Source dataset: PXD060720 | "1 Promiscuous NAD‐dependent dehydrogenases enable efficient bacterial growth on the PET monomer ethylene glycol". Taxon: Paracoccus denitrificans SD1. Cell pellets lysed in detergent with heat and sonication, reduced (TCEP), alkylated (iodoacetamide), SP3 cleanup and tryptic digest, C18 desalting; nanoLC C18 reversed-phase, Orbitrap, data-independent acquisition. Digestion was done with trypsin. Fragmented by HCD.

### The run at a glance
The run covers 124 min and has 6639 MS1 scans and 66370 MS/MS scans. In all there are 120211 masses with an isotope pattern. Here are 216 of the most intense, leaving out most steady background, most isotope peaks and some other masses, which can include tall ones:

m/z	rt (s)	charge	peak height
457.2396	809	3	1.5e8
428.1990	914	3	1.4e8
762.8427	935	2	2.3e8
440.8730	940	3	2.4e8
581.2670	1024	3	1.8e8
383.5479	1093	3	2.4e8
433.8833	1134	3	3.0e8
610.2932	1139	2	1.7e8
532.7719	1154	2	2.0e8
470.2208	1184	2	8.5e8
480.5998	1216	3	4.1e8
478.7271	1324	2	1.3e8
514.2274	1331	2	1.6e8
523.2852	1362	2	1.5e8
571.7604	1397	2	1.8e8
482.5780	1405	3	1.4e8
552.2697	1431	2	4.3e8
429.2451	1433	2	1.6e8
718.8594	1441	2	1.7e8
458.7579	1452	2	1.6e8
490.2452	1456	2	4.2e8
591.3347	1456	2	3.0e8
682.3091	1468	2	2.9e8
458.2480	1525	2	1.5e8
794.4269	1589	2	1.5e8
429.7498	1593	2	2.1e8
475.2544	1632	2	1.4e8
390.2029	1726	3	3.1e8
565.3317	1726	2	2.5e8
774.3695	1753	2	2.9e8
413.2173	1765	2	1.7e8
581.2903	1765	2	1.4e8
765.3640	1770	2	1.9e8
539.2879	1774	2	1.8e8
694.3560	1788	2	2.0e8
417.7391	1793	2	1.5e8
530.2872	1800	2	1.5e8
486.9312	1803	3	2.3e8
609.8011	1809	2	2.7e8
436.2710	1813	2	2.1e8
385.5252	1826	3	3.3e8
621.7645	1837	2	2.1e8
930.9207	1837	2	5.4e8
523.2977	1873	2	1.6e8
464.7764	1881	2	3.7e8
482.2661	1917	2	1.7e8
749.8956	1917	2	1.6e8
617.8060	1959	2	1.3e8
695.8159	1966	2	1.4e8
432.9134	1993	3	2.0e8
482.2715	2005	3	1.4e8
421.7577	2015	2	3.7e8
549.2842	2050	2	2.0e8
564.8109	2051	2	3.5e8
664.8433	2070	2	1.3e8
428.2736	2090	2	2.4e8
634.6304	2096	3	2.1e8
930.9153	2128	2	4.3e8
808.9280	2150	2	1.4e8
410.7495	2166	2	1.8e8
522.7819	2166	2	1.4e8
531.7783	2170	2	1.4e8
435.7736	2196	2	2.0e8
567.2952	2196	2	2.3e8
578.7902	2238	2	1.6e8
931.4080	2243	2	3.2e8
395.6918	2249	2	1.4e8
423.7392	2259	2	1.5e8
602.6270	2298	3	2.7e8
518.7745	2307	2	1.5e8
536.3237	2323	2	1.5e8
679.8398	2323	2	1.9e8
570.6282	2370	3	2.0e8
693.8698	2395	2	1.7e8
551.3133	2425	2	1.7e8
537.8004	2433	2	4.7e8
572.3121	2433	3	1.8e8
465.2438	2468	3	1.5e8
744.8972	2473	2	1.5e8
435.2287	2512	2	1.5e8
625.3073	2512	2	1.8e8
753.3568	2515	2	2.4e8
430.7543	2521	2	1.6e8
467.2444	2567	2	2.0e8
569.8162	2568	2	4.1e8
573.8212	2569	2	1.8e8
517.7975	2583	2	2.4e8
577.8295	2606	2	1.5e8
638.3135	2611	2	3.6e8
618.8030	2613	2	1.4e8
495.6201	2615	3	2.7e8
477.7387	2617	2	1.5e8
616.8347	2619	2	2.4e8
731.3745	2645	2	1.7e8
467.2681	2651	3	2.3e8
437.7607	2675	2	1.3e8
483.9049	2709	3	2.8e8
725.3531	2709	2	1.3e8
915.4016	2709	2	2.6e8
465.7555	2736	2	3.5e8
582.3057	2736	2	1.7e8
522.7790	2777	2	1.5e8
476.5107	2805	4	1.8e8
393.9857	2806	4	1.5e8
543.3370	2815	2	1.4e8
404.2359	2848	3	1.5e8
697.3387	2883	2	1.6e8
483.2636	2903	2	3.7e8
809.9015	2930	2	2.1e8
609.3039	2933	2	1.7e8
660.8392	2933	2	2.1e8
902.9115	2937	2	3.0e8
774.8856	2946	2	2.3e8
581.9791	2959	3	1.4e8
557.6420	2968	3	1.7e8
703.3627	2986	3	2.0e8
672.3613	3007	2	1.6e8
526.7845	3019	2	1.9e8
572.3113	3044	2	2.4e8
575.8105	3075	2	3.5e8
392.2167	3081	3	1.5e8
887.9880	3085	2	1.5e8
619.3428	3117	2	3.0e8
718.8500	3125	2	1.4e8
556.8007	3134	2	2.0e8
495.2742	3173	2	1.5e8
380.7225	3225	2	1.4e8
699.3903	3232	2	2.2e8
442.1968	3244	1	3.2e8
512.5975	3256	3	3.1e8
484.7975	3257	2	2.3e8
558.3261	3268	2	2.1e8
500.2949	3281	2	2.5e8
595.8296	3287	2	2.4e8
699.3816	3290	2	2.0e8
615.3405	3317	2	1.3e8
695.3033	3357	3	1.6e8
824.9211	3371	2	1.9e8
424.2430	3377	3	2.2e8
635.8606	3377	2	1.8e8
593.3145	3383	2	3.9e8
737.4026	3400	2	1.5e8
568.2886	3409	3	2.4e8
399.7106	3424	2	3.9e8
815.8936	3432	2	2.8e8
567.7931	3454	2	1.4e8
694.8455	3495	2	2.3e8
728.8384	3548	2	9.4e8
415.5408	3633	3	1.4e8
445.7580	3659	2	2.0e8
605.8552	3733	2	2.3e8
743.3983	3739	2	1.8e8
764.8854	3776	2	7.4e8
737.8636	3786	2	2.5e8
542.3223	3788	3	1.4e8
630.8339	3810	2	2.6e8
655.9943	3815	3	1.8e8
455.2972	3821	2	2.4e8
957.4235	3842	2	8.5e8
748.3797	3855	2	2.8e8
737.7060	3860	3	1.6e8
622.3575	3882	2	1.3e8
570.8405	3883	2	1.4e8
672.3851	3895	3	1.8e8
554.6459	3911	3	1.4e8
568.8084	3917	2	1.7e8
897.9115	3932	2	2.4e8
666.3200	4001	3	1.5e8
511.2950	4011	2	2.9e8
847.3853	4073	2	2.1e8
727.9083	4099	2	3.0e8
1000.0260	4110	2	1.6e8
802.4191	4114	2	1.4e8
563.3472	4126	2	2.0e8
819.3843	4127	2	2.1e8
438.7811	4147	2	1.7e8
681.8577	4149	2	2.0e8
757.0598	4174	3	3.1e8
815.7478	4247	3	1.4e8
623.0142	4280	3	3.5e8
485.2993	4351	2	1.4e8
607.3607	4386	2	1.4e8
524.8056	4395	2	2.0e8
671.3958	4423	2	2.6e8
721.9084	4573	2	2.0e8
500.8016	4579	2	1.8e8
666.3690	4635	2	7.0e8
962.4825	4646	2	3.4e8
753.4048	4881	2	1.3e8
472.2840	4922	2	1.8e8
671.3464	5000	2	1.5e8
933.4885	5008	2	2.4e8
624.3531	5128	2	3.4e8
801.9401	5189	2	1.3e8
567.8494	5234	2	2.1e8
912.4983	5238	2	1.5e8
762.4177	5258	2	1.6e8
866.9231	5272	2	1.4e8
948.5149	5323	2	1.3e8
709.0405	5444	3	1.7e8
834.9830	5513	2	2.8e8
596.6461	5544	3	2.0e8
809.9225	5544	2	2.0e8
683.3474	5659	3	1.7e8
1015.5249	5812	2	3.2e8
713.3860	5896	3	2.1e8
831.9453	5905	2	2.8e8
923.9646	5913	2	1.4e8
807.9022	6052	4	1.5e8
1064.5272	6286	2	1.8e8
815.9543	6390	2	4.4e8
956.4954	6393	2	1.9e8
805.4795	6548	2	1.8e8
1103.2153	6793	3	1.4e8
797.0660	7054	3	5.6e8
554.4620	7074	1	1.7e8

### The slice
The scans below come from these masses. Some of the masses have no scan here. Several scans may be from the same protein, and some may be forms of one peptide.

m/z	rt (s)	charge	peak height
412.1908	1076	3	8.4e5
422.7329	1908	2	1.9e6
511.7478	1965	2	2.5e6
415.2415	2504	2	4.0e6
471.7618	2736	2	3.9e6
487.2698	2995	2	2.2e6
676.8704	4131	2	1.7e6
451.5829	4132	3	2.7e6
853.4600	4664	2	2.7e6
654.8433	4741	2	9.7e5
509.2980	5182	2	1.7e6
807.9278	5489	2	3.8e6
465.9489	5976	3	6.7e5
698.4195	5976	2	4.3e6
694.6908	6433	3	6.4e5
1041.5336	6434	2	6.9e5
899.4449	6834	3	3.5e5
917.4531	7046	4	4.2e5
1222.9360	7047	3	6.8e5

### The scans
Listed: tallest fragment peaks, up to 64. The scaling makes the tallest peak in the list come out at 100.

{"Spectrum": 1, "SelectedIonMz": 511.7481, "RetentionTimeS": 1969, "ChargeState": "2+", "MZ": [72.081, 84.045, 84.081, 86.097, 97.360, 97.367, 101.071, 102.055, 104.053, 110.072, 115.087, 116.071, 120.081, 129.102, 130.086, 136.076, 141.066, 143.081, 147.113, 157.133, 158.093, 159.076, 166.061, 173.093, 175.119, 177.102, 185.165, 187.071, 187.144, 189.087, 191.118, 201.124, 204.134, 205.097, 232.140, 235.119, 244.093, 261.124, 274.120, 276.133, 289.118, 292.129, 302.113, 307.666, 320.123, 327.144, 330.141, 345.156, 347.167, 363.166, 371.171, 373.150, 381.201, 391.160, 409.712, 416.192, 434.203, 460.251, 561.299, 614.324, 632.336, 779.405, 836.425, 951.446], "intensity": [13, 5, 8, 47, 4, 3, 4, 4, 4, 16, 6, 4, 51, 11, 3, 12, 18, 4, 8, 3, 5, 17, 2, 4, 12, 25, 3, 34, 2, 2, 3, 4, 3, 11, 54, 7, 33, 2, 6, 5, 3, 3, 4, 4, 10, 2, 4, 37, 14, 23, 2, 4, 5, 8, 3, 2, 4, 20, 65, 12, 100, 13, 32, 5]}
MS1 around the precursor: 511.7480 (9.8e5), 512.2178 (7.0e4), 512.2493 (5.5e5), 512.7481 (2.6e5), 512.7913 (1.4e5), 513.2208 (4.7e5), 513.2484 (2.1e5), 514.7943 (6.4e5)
Ions assigned:
175.12  y1
232.14  y2
347.17  y3
460.25  y4
561.30  y5
632.34  y6
779.41  y7
836.43  y8
951.45  y9
187.07  b2
244.09  b3
391.16  b4
158.09  y1-17
330.14  y3-17
614.32  y6-18
307.67  y6-18(2+)
381.20  y7-18(2+)
409.71  y8-18(2+)
373.15  b4-18
159.08  a2
363.17  a4
173.09  internal AT
177.10  internal GF-28
205.10  internal GF
276.13  internal GFA
320.12  internal DGF
86.10  Imm-L/I
120.08  Imm-F
Proposed peptide: ADGFATIDGR
Confidence in the match: 99%

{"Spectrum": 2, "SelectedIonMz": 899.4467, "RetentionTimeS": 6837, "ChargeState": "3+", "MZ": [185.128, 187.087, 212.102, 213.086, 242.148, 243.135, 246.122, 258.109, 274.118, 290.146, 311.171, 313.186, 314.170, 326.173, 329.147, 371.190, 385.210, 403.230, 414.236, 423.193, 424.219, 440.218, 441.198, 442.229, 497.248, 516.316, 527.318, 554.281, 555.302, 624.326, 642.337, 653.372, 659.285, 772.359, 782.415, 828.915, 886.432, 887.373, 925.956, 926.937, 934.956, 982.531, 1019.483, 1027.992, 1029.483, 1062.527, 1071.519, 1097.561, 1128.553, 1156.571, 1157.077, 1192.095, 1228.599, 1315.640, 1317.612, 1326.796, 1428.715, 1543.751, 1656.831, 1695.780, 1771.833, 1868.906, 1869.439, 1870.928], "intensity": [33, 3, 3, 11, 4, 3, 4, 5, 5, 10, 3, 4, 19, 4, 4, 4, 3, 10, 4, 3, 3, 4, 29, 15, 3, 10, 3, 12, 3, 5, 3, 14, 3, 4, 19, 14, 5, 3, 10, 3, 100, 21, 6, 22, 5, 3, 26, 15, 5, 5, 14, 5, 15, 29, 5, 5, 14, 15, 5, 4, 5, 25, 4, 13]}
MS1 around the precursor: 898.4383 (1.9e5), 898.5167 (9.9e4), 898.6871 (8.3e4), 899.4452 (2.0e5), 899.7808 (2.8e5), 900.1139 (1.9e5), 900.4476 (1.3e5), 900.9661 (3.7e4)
Ions assigned:
290.15  y2
403.23  y3
516.32  y4
653.37  y5
782.42  y6
982.53  y8
1097.56  y9
1228.60  y10
1315.64  y11
1428.72  y12
1543.75  y13
1656.83  y14
828.92  y14(2+)
1771.83  y15
886.43  y15(2+)
1868.91  y16
934.96  y16(2+)
1027.99  y17(2+)
1071.52  y18(2+)
1156.57  y20(2+)
1192.10  y21(2+)
185.13  b2
314.17  b3
385.21  b4
442.23  b5
642.34  b7
925.96  y16-18(2+)
1019.48  y17-17(2+)
424.22  b5-18
624.33  b7-18
414.24  a5
213.09  internal PD
242.15  internal AGL
243.14  internal IE
246.12  internal SW-28
258.11  internal EAG
274.12  internal SW
326.17  internal PDL
371.19  internal IEAG
441.20  internal PDLD
554.28  internal PDLDL
Proposed peptide: AIEAGLSWPDLDLSMDSIEHLIDR
Confidence in the match: 99%

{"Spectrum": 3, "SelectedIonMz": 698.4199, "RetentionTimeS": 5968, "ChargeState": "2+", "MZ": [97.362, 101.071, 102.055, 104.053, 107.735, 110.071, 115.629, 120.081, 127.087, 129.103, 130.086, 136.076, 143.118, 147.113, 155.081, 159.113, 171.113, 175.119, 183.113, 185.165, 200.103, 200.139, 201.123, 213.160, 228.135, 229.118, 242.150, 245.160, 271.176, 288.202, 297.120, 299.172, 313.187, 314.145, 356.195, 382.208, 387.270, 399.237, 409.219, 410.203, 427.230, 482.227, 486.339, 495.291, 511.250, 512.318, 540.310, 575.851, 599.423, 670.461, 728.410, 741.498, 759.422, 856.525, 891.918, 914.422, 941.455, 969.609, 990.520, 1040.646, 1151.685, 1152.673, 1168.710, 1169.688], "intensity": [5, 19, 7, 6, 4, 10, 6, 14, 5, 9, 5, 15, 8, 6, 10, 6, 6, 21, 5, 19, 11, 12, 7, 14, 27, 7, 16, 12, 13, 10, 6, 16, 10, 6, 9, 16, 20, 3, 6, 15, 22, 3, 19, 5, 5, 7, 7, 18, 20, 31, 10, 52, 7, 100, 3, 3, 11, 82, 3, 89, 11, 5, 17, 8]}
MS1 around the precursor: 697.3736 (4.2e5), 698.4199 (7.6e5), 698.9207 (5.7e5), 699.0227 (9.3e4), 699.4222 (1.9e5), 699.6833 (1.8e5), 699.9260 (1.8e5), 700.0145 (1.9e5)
Ions assigned:
175.12  y1
288.20  y2
387.27  y3
486.34  y4
599.42  y5
670.46  y6
741.50  y7
856.53  y8
969.61  y9
1040.65  y10
1168.71  y11
228.14  b3
356.20  b4
427.23  b5
540.31  b6
271.18  y2-17
512.32  y10-17(2+)
1151.69  y11-17
575.85  y11-18(2+)
409.22  b5-18
410.20  b5-17
200.14  a3
399.24  a5
143.12  internal GI-28
171.11  internal GI
185.17  internal LV-28
200.10  internal QA
201.12  internal LD-28
213.16  internal LV
229.12  internal LD
242.15  internal IQ
299.17  internal GIQ
313.19  internal IQA
101.07  Imm-Q
Proposed peptide: GGIQALDAALVVLR
Confidence in the match: 99%

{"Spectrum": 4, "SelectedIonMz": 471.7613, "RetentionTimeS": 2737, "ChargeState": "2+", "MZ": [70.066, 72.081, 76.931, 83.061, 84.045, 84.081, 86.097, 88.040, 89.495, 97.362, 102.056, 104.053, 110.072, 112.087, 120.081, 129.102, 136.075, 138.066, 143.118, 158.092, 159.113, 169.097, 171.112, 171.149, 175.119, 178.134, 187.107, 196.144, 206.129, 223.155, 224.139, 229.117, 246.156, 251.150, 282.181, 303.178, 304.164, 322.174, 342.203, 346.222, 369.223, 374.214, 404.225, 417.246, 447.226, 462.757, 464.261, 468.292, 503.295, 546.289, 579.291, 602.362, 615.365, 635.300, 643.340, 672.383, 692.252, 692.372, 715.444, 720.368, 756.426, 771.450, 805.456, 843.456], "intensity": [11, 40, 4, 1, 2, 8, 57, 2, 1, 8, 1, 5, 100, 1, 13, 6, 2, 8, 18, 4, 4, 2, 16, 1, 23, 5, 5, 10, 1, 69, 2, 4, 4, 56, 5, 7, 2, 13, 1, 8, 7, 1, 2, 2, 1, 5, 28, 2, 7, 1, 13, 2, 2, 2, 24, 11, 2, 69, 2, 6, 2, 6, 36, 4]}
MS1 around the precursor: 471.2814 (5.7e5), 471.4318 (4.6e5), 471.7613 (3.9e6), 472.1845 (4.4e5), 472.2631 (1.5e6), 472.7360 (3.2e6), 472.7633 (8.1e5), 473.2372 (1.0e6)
Ions assigned:
175.12  y1
246.16  y2
464.26  y4
579.29  y5
692.37  y6
805.46  y7
251.15  b2
158.09  y1-17
346.22  b3-18
223.16  a2
462.76  p-18(2+)
229.12  internal LD
342.20  internal LLD
447.23  internal LDFA
86.10  Imm-L/I
88.04  Imm-D
110.07  Imm-H
112.09  Imm-R-17
120.08  Imm-F
Proposed peptide: HLLDFAAR
Confidence in the match: 99%
Looks chimeric with: AVVGFVPPR [z=2] - b2 171.11, y3 369.22, y4 468.29, y5 615.37, y6 672.38, y7 771.45

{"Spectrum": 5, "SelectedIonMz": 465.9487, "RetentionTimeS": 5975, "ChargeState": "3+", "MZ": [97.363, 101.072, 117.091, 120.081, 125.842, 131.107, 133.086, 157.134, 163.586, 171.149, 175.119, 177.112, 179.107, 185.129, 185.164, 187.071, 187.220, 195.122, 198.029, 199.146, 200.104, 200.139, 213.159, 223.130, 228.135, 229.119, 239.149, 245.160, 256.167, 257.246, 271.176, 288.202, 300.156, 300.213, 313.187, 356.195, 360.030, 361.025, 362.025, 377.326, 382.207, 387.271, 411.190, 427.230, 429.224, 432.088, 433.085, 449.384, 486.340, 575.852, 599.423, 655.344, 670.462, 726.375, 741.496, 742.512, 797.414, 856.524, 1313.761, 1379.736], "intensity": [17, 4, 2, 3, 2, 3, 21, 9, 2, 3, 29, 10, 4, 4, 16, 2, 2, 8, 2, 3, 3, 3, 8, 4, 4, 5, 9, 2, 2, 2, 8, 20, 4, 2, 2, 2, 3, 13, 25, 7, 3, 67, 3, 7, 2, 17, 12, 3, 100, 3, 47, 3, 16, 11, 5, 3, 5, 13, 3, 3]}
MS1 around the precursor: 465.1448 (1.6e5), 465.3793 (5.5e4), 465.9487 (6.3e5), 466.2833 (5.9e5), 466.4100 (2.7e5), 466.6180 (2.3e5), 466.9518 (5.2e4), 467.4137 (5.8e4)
Same neutral mass as scan 3, in a different charge state and at about the same time. Recurring here: that scan's y1, y2, y3, y4, y5, y6, y7 and y8.
Ions assigned:
175.12  y1
288.20  y2
387.27  y3
486.34  y4
599.42  y5
300.21  y5(2+)
670.46  y6
741.50  y7
856.52  y8
228.14  b3
356.20  b4
427.23  b5
655.34  b7
726.38  b8
797.41  b9
271.18  y2-17
575.85  y11-18(2+)
200.14  a3
157.13  internal AL-28
171.15  internal VV-28
185.13  internal AL
185.16  internal LV-28
187.07  internal DA
199.15  internal VV
200.10  internal QA
213.16  internal LV
229.12  internal LD
256.17  internal AAL
300.16  internal ALD
313.19  internal IQA
101.07  Imm-Q
Proposed peptide: GGIQALDAALVVLR
Confidence in the match: 99%

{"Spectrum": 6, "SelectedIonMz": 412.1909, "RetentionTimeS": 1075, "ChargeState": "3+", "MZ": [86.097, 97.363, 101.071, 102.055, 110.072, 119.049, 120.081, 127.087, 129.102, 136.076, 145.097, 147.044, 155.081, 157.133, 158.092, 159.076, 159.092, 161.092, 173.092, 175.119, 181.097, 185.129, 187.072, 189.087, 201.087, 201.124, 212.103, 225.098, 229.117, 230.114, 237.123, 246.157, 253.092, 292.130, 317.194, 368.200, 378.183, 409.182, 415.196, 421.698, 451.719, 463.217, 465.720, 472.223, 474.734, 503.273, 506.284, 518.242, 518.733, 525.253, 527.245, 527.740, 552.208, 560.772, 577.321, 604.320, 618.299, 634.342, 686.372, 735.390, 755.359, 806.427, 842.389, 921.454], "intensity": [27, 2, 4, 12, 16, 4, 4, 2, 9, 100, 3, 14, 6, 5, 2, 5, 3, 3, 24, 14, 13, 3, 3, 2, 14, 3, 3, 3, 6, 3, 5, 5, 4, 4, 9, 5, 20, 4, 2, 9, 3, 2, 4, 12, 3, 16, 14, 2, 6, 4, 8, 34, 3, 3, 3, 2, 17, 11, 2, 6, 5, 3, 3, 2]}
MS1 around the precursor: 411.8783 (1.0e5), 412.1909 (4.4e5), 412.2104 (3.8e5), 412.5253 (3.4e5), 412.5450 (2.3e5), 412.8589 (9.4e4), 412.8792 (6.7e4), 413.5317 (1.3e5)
Ions assigned:
175.12  y1
246.16  y2
317.19  y3
503.27  y4
618.30  y5
755.36  y6
378.18  y6(2+)
842.39  y7
421.70  y7(2+)
472.22  y8(2+)
292.13  b2
158.09  y1-17
463.22  y8-18(2+)
527.25  y9-18(2+)
527.74  y9-17(2+)
161.09  internal TS-28
189.09  internal TS
212.10  internal QT-18
225.10  internal SH
230.11  internal QT
253.09  internal HD
101.07  Imm-Q
110.07  Imm-H
136.08  Imm-Y
159.09  Imm-W
Proposed peptide: YQTSHDWAAR
Confidence in the match: 99%

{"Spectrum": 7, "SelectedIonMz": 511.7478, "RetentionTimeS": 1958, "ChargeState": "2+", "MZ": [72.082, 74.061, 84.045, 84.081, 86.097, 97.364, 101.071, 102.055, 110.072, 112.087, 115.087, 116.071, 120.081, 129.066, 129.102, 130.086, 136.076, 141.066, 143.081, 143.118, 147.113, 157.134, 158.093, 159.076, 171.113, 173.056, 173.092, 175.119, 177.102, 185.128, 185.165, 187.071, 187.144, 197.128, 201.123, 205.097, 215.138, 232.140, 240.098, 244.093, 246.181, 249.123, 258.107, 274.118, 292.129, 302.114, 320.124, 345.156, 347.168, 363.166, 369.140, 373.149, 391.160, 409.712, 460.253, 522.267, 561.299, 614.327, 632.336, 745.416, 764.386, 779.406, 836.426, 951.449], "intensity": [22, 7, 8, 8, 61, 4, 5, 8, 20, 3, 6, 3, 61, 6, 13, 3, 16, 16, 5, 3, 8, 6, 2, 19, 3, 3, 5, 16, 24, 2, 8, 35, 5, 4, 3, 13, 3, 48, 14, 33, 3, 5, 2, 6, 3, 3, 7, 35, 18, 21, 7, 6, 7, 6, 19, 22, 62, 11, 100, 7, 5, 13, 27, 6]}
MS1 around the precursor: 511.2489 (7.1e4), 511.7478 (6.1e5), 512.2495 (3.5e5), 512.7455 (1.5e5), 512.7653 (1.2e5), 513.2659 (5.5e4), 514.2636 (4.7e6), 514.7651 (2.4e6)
Same precursor as scan 1 and at about the same time. The peaks in common include that scan's y2, y3, y4, y5, y6, y7, y8 and y9.
Ions assigned:
175.12  y1
232.14  y2
347.17  y3
460.25  y4
561.30  y5
632.34  y6
779.41  y7
836.43  y8
951.45  y9
187.07  b2
244.09  b3
391.16  b4
158.09  y1-17
614.33  y6-18
409.71  y8-18(2+)
373.15  b4-18
159.08  a2
363.17  a4
173.06  internal DG
173.09  internal AT
177.10  internal GF-28
187.14  internal TI-28
197.13  internal TI-18
205.10  internal GF
215.14  internal TI
320.12  internal DGF
74.06  Imm-T
86.10  Imm-L/I
112.09  Imm-R-17
120.08  Imm-F
Proposed peptide: ADGFATIDGR
Confidence in the match: 99%

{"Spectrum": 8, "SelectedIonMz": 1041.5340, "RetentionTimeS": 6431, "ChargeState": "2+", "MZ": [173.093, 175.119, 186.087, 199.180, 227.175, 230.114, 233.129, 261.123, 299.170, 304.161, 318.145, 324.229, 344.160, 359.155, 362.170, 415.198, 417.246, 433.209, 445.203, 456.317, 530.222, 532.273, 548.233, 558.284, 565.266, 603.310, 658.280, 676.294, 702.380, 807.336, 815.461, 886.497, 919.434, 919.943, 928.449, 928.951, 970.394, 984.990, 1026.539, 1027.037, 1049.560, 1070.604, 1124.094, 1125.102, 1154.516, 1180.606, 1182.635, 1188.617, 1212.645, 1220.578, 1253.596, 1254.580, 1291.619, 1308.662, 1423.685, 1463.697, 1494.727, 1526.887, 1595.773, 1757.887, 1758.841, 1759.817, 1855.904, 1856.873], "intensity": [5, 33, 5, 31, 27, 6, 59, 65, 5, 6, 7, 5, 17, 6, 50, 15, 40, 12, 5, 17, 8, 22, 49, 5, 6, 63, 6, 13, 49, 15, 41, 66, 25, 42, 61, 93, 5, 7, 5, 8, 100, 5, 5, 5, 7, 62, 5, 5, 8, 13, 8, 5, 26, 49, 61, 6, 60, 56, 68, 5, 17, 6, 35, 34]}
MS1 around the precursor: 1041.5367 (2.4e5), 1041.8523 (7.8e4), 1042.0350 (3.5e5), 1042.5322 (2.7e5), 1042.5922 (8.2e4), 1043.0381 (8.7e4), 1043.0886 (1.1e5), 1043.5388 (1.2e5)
Ions assigned:
175.12  y1
304.16  y2
417.25  y3
532.27  y4
603.31  y5
702.38  y6
815.46  y7
886.50  y8
1049.56  y9
1180.61  y10
1308.66  y11
1423.69  y12
1494.73  y13
1595.77  y14
1758.84  y15
1855.90  y16
928.45  y16(2+)
984.99  y17(2+)
227.18  b2
324.23  b3
919.43  y16-18(2+)
919.94  y16-17(2+)
199.18  a2
173.09  internal TA
233.13  internal PY-28
261.12  internal PY
344.16  internal PYT-18
362.17  internal PYT
433.21  internal PYTA
548.23  internal PYTAD
676.29  internal PYTADQ
928.95  y16(2+) iso1
Proposed peptide: ILPYTADQMYALVADIER
Confidence in the match: 99%

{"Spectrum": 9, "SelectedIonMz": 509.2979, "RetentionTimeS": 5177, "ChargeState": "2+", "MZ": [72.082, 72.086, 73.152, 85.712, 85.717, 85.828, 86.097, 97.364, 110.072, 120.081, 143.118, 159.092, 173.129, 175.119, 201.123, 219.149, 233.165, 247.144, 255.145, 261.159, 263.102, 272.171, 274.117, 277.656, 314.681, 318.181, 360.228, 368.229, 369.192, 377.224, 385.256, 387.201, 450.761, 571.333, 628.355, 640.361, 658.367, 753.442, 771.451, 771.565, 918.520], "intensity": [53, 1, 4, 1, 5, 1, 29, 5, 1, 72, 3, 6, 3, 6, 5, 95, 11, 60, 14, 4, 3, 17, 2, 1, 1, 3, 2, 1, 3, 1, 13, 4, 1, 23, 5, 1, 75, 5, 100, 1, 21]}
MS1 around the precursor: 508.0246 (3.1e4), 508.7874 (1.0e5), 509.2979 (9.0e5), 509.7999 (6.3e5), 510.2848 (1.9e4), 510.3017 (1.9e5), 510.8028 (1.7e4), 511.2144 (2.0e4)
Ions assigned:
175.12  y1
272.17  y2
385.26  y3
571.33  y4
658.37  y5
771.45  y6
918.52  y7
247.14  b2
360.23  b3
255.15  y2-17
368.23  y3-17
277.66  y4-17(2+)
640.36  y5-18
753.44  y6-18
377.22  y6-18(2+)
450.76  y7-18(2+)
219.15  a2
173.13  internal LS-28
201.12  internal LS
233.17  internal FL-28
261.16  internal FL
274.12  internal SW
369.19  internal LSW-18
387.20  internal LSW
72.08  Imm-V
86.10  Imm-L/I
120.08  Imm-F
159.09  Imm-W
Proposed peptide: VFLSWLPR
Confidence in the match: 99%

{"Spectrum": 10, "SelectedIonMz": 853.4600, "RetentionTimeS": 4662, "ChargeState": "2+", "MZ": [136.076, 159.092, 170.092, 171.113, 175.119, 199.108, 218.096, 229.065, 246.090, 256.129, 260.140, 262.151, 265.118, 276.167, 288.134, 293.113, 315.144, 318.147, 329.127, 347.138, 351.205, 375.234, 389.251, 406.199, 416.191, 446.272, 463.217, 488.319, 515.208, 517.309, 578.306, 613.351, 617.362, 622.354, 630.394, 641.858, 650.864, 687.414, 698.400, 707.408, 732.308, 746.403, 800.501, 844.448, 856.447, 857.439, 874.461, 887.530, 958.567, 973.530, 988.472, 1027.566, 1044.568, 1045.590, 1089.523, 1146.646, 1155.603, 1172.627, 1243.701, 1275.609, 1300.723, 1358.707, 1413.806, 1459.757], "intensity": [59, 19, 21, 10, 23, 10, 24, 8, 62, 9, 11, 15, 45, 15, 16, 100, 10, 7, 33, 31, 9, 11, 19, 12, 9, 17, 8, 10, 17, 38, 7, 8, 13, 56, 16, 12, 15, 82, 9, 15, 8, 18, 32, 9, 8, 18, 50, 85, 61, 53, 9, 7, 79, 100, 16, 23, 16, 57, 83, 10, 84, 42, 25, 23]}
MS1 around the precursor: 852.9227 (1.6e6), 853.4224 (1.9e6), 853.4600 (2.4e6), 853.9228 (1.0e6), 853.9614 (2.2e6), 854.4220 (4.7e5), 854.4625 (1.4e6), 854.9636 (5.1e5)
Ions assigned:
175.12  y1
262.15  y2
375.23  y3
446.27  y4
517.31  y5
630.39  y6
687.41  y7
800.50  y8
887.53  y9
958.57  y10
1146.65  y12
1243.70  y13
622.35  y13(2+)
1300.72  y14
650.86  y14(2+)
1413.81  y15
707.41  y15(2+)
293.11  b2
406.20  b3
463.22  b4
613.35  y13-18(2+)
641.86  y14-18(2+)
698.40  y15-18(2+)
265.12  a2
844.45  p-18(2+)
171.11  internal LG
199.11  internal PT
256.13  internal GPT
136.08  Imm-Y
Proposed peptide: YELGPTSASLGIAALSR
Confidence in the match: 99%
Looks chimeric with: NMTWQAVQEEVLTR [z=2] - b2 246.09, y2 276.17, b3 347.14, y3 389.25, y4 488.32, y5 617.36, y6 746.40, y7 874.46, y8 973.53, y9 1044.57, y10 1172.63, y11 1358.71, y12 1459.76

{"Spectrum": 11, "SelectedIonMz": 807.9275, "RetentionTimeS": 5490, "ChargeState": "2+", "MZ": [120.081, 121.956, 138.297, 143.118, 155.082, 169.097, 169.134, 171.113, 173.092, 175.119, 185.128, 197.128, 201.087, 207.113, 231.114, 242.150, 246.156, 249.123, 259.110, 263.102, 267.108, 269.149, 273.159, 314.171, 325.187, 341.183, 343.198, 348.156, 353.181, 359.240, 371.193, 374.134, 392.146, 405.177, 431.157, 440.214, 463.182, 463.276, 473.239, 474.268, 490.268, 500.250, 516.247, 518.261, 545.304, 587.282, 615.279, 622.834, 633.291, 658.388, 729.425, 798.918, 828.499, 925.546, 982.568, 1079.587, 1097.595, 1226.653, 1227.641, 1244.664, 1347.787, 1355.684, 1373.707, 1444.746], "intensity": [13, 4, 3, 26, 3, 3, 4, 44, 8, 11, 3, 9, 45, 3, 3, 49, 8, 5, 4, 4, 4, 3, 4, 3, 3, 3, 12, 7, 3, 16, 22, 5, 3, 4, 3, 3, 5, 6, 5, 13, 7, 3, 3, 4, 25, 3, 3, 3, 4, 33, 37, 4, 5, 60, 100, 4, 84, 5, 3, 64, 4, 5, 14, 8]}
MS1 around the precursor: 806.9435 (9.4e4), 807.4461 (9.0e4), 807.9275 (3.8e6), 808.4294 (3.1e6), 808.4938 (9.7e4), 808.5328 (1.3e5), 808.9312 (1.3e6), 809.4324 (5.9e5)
Ions assigned:
175.12  y1
246.16  y2
359.24  y3
474.27  y4
545.30  y5
658.39  y6
729.43  y7
828.50  y8
925.55  y9
463.28  y9(2+)
982.57  y10
1097.60  y11
1244.66  y12
622.83  y12(2+)
1373.71  y13
1444.75  y14
171.11  b2
242.15  b3
371.19  b4
518.26  b5
633.29  b6
1079.59  y11-18
1226.65  y12-18
1227.64  y12-17
1355.68  y13-18
353.18  b4-18
500.25  b5-18
615.28  b6-18
143.12  a2
343.20  a4
490.27  a5
798.92  p-18(2+)
155.08  internal GP
169.13  internal PV-28
173.09  internal AE-28
185.13  internal LA
197.13  internal PV
201.09  internal AE
263.10  internal FD
314.17  internal LAE
325.19  internal GPVA
348.16  internal AEF
374.13  internal EFD-18
392.15  internal EFD
463.18  internal AEFD
120.08  Imm-F
Proposed peptide: GLAEFDGPVALADLAR
Confidence in the match: 99%

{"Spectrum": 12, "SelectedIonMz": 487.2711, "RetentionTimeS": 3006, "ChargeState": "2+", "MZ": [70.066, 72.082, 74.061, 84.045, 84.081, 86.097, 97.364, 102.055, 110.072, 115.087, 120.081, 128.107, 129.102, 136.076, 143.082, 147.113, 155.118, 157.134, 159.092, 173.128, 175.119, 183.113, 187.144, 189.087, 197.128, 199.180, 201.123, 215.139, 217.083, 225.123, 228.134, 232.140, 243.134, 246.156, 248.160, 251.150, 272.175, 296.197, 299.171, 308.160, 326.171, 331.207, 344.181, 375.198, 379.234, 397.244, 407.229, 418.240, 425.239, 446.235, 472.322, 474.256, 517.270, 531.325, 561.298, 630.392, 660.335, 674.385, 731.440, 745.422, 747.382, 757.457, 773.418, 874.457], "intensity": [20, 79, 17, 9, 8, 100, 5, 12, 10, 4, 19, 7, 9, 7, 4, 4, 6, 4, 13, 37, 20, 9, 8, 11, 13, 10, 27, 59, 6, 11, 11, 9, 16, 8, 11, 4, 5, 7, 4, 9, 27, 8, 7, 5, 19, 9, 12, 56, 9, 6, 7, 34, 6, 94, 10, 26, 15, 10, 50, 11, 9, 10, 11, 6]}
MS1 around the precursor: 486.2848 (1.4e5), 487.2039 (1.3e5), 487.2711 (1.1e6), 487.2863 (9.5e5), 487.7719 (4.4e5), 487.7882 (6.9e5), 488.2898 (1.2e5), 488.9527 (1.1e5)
Ions assigned:
147.11  y1
248.16  y2
474.26  y4
660.34  y5
773.42  y6
201.12  b2
129.10  y1-18
183.11  b2-18
296.20  b3-18
173.13  a2
70.07  Imm-P
72.08  Imm-V
74.06  Imm-T
84.05  Imm-E-18
84.08  Imm-K-17
86.10  Imm-L/I
102.06  Imm-E
159.09  Imm-W
Proposed peptide: VTLWPETK
Confidence in the match: 99%
Looks chimeric with: ELTVLSVGR [z=2] - y1 175.12, y2 232.14, b2 243.13, y3 331.21, b3 344.18, y4 418.24, y5 531.33, y6 630.39, y7 731.44

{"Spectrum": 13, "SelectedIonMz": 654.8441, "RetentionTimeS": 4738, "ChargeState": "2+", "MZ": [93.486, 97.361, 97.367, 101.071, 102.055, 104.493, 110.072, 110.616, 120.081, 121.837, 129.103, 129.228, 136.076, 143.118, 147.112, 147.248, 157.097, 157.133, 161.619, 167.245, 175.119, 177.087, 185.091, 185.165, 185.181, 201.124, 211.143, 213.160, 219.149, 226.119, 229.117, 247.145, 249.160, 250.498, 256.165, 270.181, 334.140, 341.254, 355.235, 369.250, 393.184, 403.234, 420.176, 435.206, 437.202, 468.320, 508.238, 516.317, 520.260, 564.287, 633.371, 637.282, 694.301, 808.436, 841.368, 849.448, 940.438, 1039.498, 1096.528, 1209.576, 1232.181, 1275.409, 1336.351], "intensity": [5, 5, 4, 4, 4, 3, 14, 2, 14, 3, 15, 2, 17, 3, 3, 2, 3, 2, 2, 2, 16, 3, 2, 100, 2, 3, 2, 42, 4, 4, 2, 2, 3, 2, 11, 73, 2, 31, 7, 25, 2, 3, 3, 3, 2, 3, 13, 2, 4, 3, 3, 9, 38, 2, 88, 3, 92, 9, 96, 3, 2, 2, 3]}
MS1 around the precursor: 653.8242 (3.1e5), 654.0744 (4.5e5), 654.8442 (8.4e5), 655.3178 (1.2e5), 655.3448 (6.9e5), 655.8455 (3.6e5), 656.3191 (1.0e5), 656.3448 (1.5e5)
Ions assigned:
175.12  y1
437.20  y3
508.24  y4
637.28  y5
694.30  y6
841.37  y7
940.44  y8
1039.50  y9
520.26  y9(2+)
1096.53  y10
213.16  b2
270.18  b3
369.25  b4
468.32  b5
420.18  y3-17
185.17  a2
341.25  a4
129.10  internal GV-28
157.10  internal GV
219.15  internal VF-28
247.15  internal VF
256.17  internal GVV
334.14  internal FGE
403.23  internal GVVF
102.06  Imm-E
120.08  Imm-F
Proposed peptide: VIGVVFGEAMMR
Confidence in the match: 99%

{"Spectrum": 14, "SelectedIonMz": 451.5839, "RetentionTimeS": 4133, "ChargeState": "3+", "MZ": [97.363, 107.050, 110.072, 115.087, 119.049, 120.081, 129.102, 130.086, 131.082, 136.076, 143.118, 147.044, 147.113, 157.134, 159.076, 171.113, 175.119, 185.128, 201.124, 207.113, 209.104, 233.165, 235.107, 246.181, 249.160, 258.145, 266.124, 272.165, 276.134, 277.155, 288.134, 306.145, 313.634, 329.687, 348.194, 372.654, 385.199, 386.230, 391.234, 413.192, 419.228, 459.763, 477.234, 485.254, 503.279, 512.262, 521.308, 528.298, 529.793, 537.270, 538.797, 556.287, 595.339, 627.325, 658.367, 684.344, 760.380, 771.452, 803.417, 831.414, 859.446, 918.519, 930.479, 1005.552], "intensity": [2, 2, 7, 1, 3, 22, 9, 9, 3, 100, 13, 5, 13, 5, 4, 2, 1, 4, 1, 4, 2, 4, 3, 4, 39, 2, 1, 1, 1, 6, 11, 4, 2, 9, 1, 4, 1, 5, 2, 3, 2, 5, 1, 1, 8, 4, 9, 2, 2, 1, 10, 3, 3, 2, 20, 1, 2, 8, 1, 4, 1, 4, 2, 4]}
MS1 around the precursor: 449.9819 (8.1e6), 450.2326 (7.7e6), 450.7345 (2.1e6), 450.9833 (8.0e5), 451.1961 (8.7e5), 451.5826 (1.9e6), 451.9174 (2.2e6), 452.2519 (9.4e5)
Ions assigned:
147.11  y1
246.18  y2
521.31  y5
658.37  y6
329.69  y6(2+)
771.45  y7
386.23  y7(2+)
918.52  y8
459.76  y8(2+)
1005.55  y9
503.28  y9(2+)
538.80  y10(2+)
595.34  y11(2+)
277.16  b2
348.19  b3
129.10  y1-18
130.09  y1-17
529.79  y10-18(2+)
249.16  a2
131.08  internal AS-28
157.13  internal LA-28
159.08  internal AS
185.13  internal LA
207.11  internal SF-28
209.10  internal HA
235.11  internal SF
266.12  internal HAG
276.13  internal AGF
288.13  internal ASF-18
306.15  internal ASF
413.19  internal HAGF
419.23  internal LASF
485.25  internal SFIH
110.07  Imm-H
120.08  Imm-F
136.08  Imm-Y
Proposed peptide: YLASFIHAGFVK
Confidence in the match: 99%

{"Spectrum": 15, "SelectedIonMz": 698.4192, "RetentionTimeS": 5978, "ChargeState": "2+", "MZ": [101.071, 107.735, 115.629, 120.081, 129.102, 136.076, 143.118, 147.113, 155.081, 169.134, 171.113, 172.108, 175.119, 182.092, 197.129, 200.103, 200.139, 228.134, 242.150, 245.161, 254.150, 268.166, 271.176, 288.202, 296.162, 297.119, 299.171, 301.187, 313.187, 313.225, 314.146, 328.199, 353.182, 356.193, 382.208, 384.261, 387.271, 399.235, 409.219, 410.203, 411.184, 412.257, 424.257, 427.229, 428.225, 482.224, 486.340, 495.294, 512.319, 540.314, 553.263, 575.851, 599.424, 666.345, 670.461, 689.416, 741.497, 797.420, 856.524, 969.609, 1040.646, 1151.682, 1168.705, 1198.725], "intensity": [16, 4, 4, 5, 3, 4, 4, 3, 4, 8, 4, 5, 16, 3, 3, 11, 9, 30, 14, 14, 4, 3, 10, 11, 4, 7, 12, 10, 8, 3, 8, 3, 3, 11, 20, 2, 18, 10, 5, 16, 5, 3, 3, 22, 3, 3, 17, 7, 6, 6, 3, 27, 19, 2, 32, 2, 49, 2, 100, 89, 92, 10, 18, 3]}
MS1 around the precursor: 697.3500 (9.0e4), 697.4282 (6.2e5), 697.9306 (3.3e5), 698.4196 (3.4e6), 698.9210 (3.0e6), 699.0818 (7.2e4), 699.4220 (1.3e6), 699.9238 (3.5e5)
Same neutral mass as scan 5, in a different charge state and at about the same time. Recurring here: scan 5's y1, y2, y3, y4, y5, y6, y7 and y8.
Ions assigned:
175.12  y1
288.20  y2
387.27  y3
486.34  y4
599.42  y5
670.46  y6
741.50  y7
856.52  y8
969.61  y9
1040.65  y10
1168.71  y11
228.13  b3
356.19  b4
427.23  b5
540.31  b6
797.42  b9
271.18  y2-17
512.32  y10-17(2+)
1151.68  y11-17
575.85  y11-18(2+)
409.22  b5-18
410.20  b5-17
200.14  a3
328.20  a4
399.24  a5
689.42  p-18(2+)
143.12  internal GI-28
171.11  internal GI
172.11  internal QA-28
200.10  internal QA
242.15  internal IQ
299.17  internal GIQ
313.19  internal IQA
101.07  Imm-Q
Proposed peptide: GGIQALDAALVVLR
Confidence in the match: 99%

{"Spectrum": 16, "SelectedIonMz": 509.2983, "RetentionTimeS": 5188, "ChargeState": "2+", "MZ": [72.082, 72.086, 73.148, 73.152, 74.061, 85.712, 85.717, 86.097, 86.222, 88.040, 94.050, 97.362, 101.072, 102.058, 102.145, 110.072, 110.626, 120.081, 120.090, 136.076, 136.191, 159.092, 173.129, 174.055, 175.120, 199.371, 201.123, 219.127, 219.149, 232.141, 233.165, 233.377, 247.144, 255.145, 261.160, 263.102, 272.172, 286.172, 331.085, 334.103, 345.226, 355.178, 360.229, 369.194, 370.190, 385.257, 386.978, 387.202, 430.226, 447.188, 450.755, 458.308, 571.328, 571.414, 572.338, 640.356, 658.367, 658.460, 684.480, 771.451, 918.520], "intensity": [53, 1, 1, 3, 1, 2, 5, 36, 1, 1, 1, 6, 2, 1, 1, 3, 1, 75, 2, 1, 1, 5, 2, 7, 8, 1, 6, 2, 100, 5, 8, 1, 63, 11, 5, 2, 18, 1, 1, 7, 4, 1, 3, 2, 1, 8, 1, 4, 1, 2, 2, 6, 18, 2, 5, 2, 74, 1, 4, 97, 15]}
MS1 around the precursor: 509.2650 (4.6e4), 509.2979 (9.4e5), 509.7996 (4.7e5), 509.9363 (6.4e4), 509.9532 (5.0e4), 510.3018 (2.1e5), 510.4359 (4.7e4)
The same precursor as scan 9 and at about the same time. Shared peaks include that scan's b2, b3, y1, y2, y3, y5, y6 and y7.
Ions assigned:
175.12  y1
272.17  y2
385.26  y3
286.17  y4(2+)
658.37  y5
771.45  y6
918.52  y7
247.14  b2
360.23  b3
255.15  y2-17
640.36  y5-18
450.76  y7-18(2+)
219.15  a2
173.13  internal LS-28
201.12  internal LS
233.17  internal FL-28
261.16  internal FL
369.19  internal LSW-18
387.20  internal LSW
72.08  Imm-V
86.10  Imm-L/I
120.08  Imm-F
159.09  Imm-W
Proposed peptide: VFLSWLPR
Confidence in the match: 99%

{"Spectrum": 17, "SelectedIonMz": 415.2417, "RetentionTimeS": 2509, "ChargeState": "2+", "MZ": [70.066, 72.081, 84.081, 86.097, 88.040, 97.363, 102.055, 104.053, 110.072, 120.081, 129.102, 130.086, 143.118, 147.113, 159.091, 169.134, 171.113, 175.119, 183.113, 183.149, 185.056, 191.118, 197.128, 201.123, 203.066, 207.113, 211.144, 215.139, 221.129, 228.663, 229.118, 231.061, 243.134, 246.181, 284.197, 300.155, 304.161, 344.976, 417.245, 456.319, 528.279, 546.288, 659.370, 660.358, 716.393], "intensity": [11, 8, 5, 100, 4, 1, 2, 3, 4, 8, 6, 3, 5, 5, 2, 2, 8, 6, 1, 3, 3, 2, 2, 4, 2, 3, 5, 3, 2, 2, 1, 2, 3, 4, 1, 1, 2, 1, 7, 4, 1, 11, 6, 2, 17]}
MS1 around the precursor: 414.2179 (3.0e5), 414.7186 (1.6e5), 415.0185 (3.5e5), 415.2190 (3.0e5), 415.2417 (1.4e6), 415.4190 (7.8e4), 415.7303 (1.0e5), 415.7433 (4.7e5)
Ions assigned:
175.12  y1
304.16  y2
417.25  y3
546.29  y4
659.37  y5
716.39  y6
171.11  b2
284.20  b3
528.28  y4-18
143.12  a2
215.14  internal LE-28
243.13  internal LE
300.16  internal GLE
86.10  Imm-L/I
102.06  Imm-E
Proposed peptide: LGLEIER
Confidence in the match: 99%

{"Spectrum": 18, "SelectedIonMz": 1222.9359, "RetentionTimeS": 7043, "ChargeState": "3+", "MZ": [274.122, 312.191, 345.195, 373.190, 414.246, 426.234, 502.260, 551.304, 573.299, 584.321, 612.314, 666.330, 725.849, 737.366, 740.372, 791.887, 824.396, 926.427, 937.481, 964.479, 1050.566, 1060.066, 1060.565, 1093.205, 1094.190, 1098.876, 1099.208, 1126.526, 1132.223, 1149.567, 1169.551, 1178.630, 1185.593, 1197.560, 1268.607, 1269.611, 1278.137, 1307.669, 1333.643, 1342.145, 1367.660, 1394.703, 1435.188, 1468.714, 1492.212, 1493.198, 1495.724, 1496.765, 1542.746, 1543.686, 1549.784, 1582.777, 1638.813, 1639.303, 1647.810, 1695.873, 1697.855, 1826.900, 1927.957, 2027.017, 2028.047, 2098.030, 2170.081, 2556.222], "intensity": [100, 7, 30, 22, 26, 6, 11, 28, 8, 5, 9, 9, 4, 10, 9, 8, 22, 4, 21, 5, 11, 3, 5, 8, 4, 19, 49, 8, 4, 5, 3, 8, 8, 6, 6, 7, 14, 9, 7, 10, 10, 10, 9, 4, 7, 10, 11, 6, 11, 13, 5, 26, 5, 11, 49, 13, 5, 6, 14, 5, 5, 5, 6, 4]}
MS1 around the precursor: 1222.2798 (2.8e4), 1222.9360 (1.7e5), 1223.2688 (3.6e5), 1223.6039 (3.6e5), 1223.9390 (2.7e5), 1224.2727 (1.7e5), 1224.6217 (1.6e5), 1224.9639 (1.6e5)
Ions assigned:
414.25  y4
551.30  y5
666.33  y6
737.37  y7
824.40  y8
937.48  y9
1050.57  y10
1178.63  y11
1307.67  y12
1394.70  y13
1582.78  y15
791.89  y15(2+)
1695.87  y16
1826.90  y17
1927.96  y18
964.48  y18(2+)
2027.02  y19
1149.57  y22(2+)
1342.15  y26(2+)
1435.19  y27(2+)
1492.21  y28(2+)
1542.75  y29(2+)
1647.81  y31(2+)
274.12  b3
373.19  b4
1269.61  y25-17(2+)
1333.64  y26-17(2+)
1638.81  y31-18(2+)
1639.30  y31-17(2+)
345.20  a4
312.19  internal PIT
426.23  internal PITN
612.31  internal PITNW
740.37  internal PITNWQ
Proposed peptide: AMAVPITNWQGEAEAAVTMISTSEQILSADHPAAR
Confidence in the match: 99%

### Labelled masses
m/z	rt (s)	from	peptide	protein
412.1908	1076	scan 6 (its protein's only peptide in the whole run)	YQTSHDWAAR	Phenylacetic acid catabolic family protein (A1BBH2) (rests on one peptide)
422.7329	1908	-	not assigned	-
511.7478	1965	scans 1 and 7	ADGFATIDGR	Regulatory protein, IclR (A1AYE1)
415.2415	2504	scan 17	LGLEIER	Regulatory protein, IclR (A1AYE1)
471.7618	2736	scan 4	HLLDFAAR	Regulatory protein, IclR (A1AYE1)
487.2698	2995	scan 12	VTLWPETK	Cyclase/dehydrase (A1B8U2)
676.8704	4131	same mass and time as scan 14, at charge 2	YLASFIHAGFVK	Regulatory protein, IclR (A1AYE1)
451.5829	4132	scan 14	YLASFIHAGFVK	Regulatory protein, IclR (A1AYE1)
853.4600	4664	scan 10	YELGPTSASLGIAALSR	Regulatory protein, IclR (A1AYE1)
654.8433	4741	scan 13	VIGVVFGEAMMR	Cyclase/dehydrase (A1B8U2)
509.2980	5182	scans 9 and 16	VFLSWLPR	Regulatory protein, IclR (A1AYE1)
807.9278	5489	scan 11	GLAEFDGPVALADLAR	Regulatory protein, IclR (A1AYE1)
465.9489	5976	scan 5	GGIQALDAALVVLR	Regulatory protein, IclR (A1AYE1)
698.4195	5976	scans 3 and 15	GGIQALDAALVVLR	Regulatory protein, IclR (A1AYE1)
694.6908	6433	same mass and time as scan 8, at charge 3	ILPYTADQMYALVADIER	Cyclase/dehydrase (A1B8U2)
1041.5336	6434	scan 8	ILPYTADQMYALVADIER	Cyclase/dehydrase (A1B8U2)
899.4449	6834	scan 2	AIEAGLSWPDLDLSMDSIEHLIDR	Regulatory protein, IclR (A1AYE1)
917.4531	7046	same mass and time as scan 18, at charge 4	AMAVPITNWQGEAEAAVTMISTSEQILSADHPAAR	Regulatory protein, IclR (A1AYE1)
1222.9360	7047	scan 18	AMAVPITNWQGEAEAAVTMISTSEQILSADHPAAR	Regulatory protein, IclR (A1AYE1)

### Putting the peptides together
- Scans 1, 2, 3, 4, 5, 7, 9, 10, 11, 14, 15, 16, 17 and 18: 10 peptides of Regulatory protein, IclR (Pden_0169, A1AYE1). These scans cover residues 13-42, 54-65, 73-89, 153-160, 167-197, 200-209 and 216-258 of its 275 residues.
- Scans 8, 12 and 13: 3 peptides of Cyclase/dehydrase (Pden_3870, A1B8U2). These scans cover residues 9-26, 71-78 and 124-135 of its 150 residues.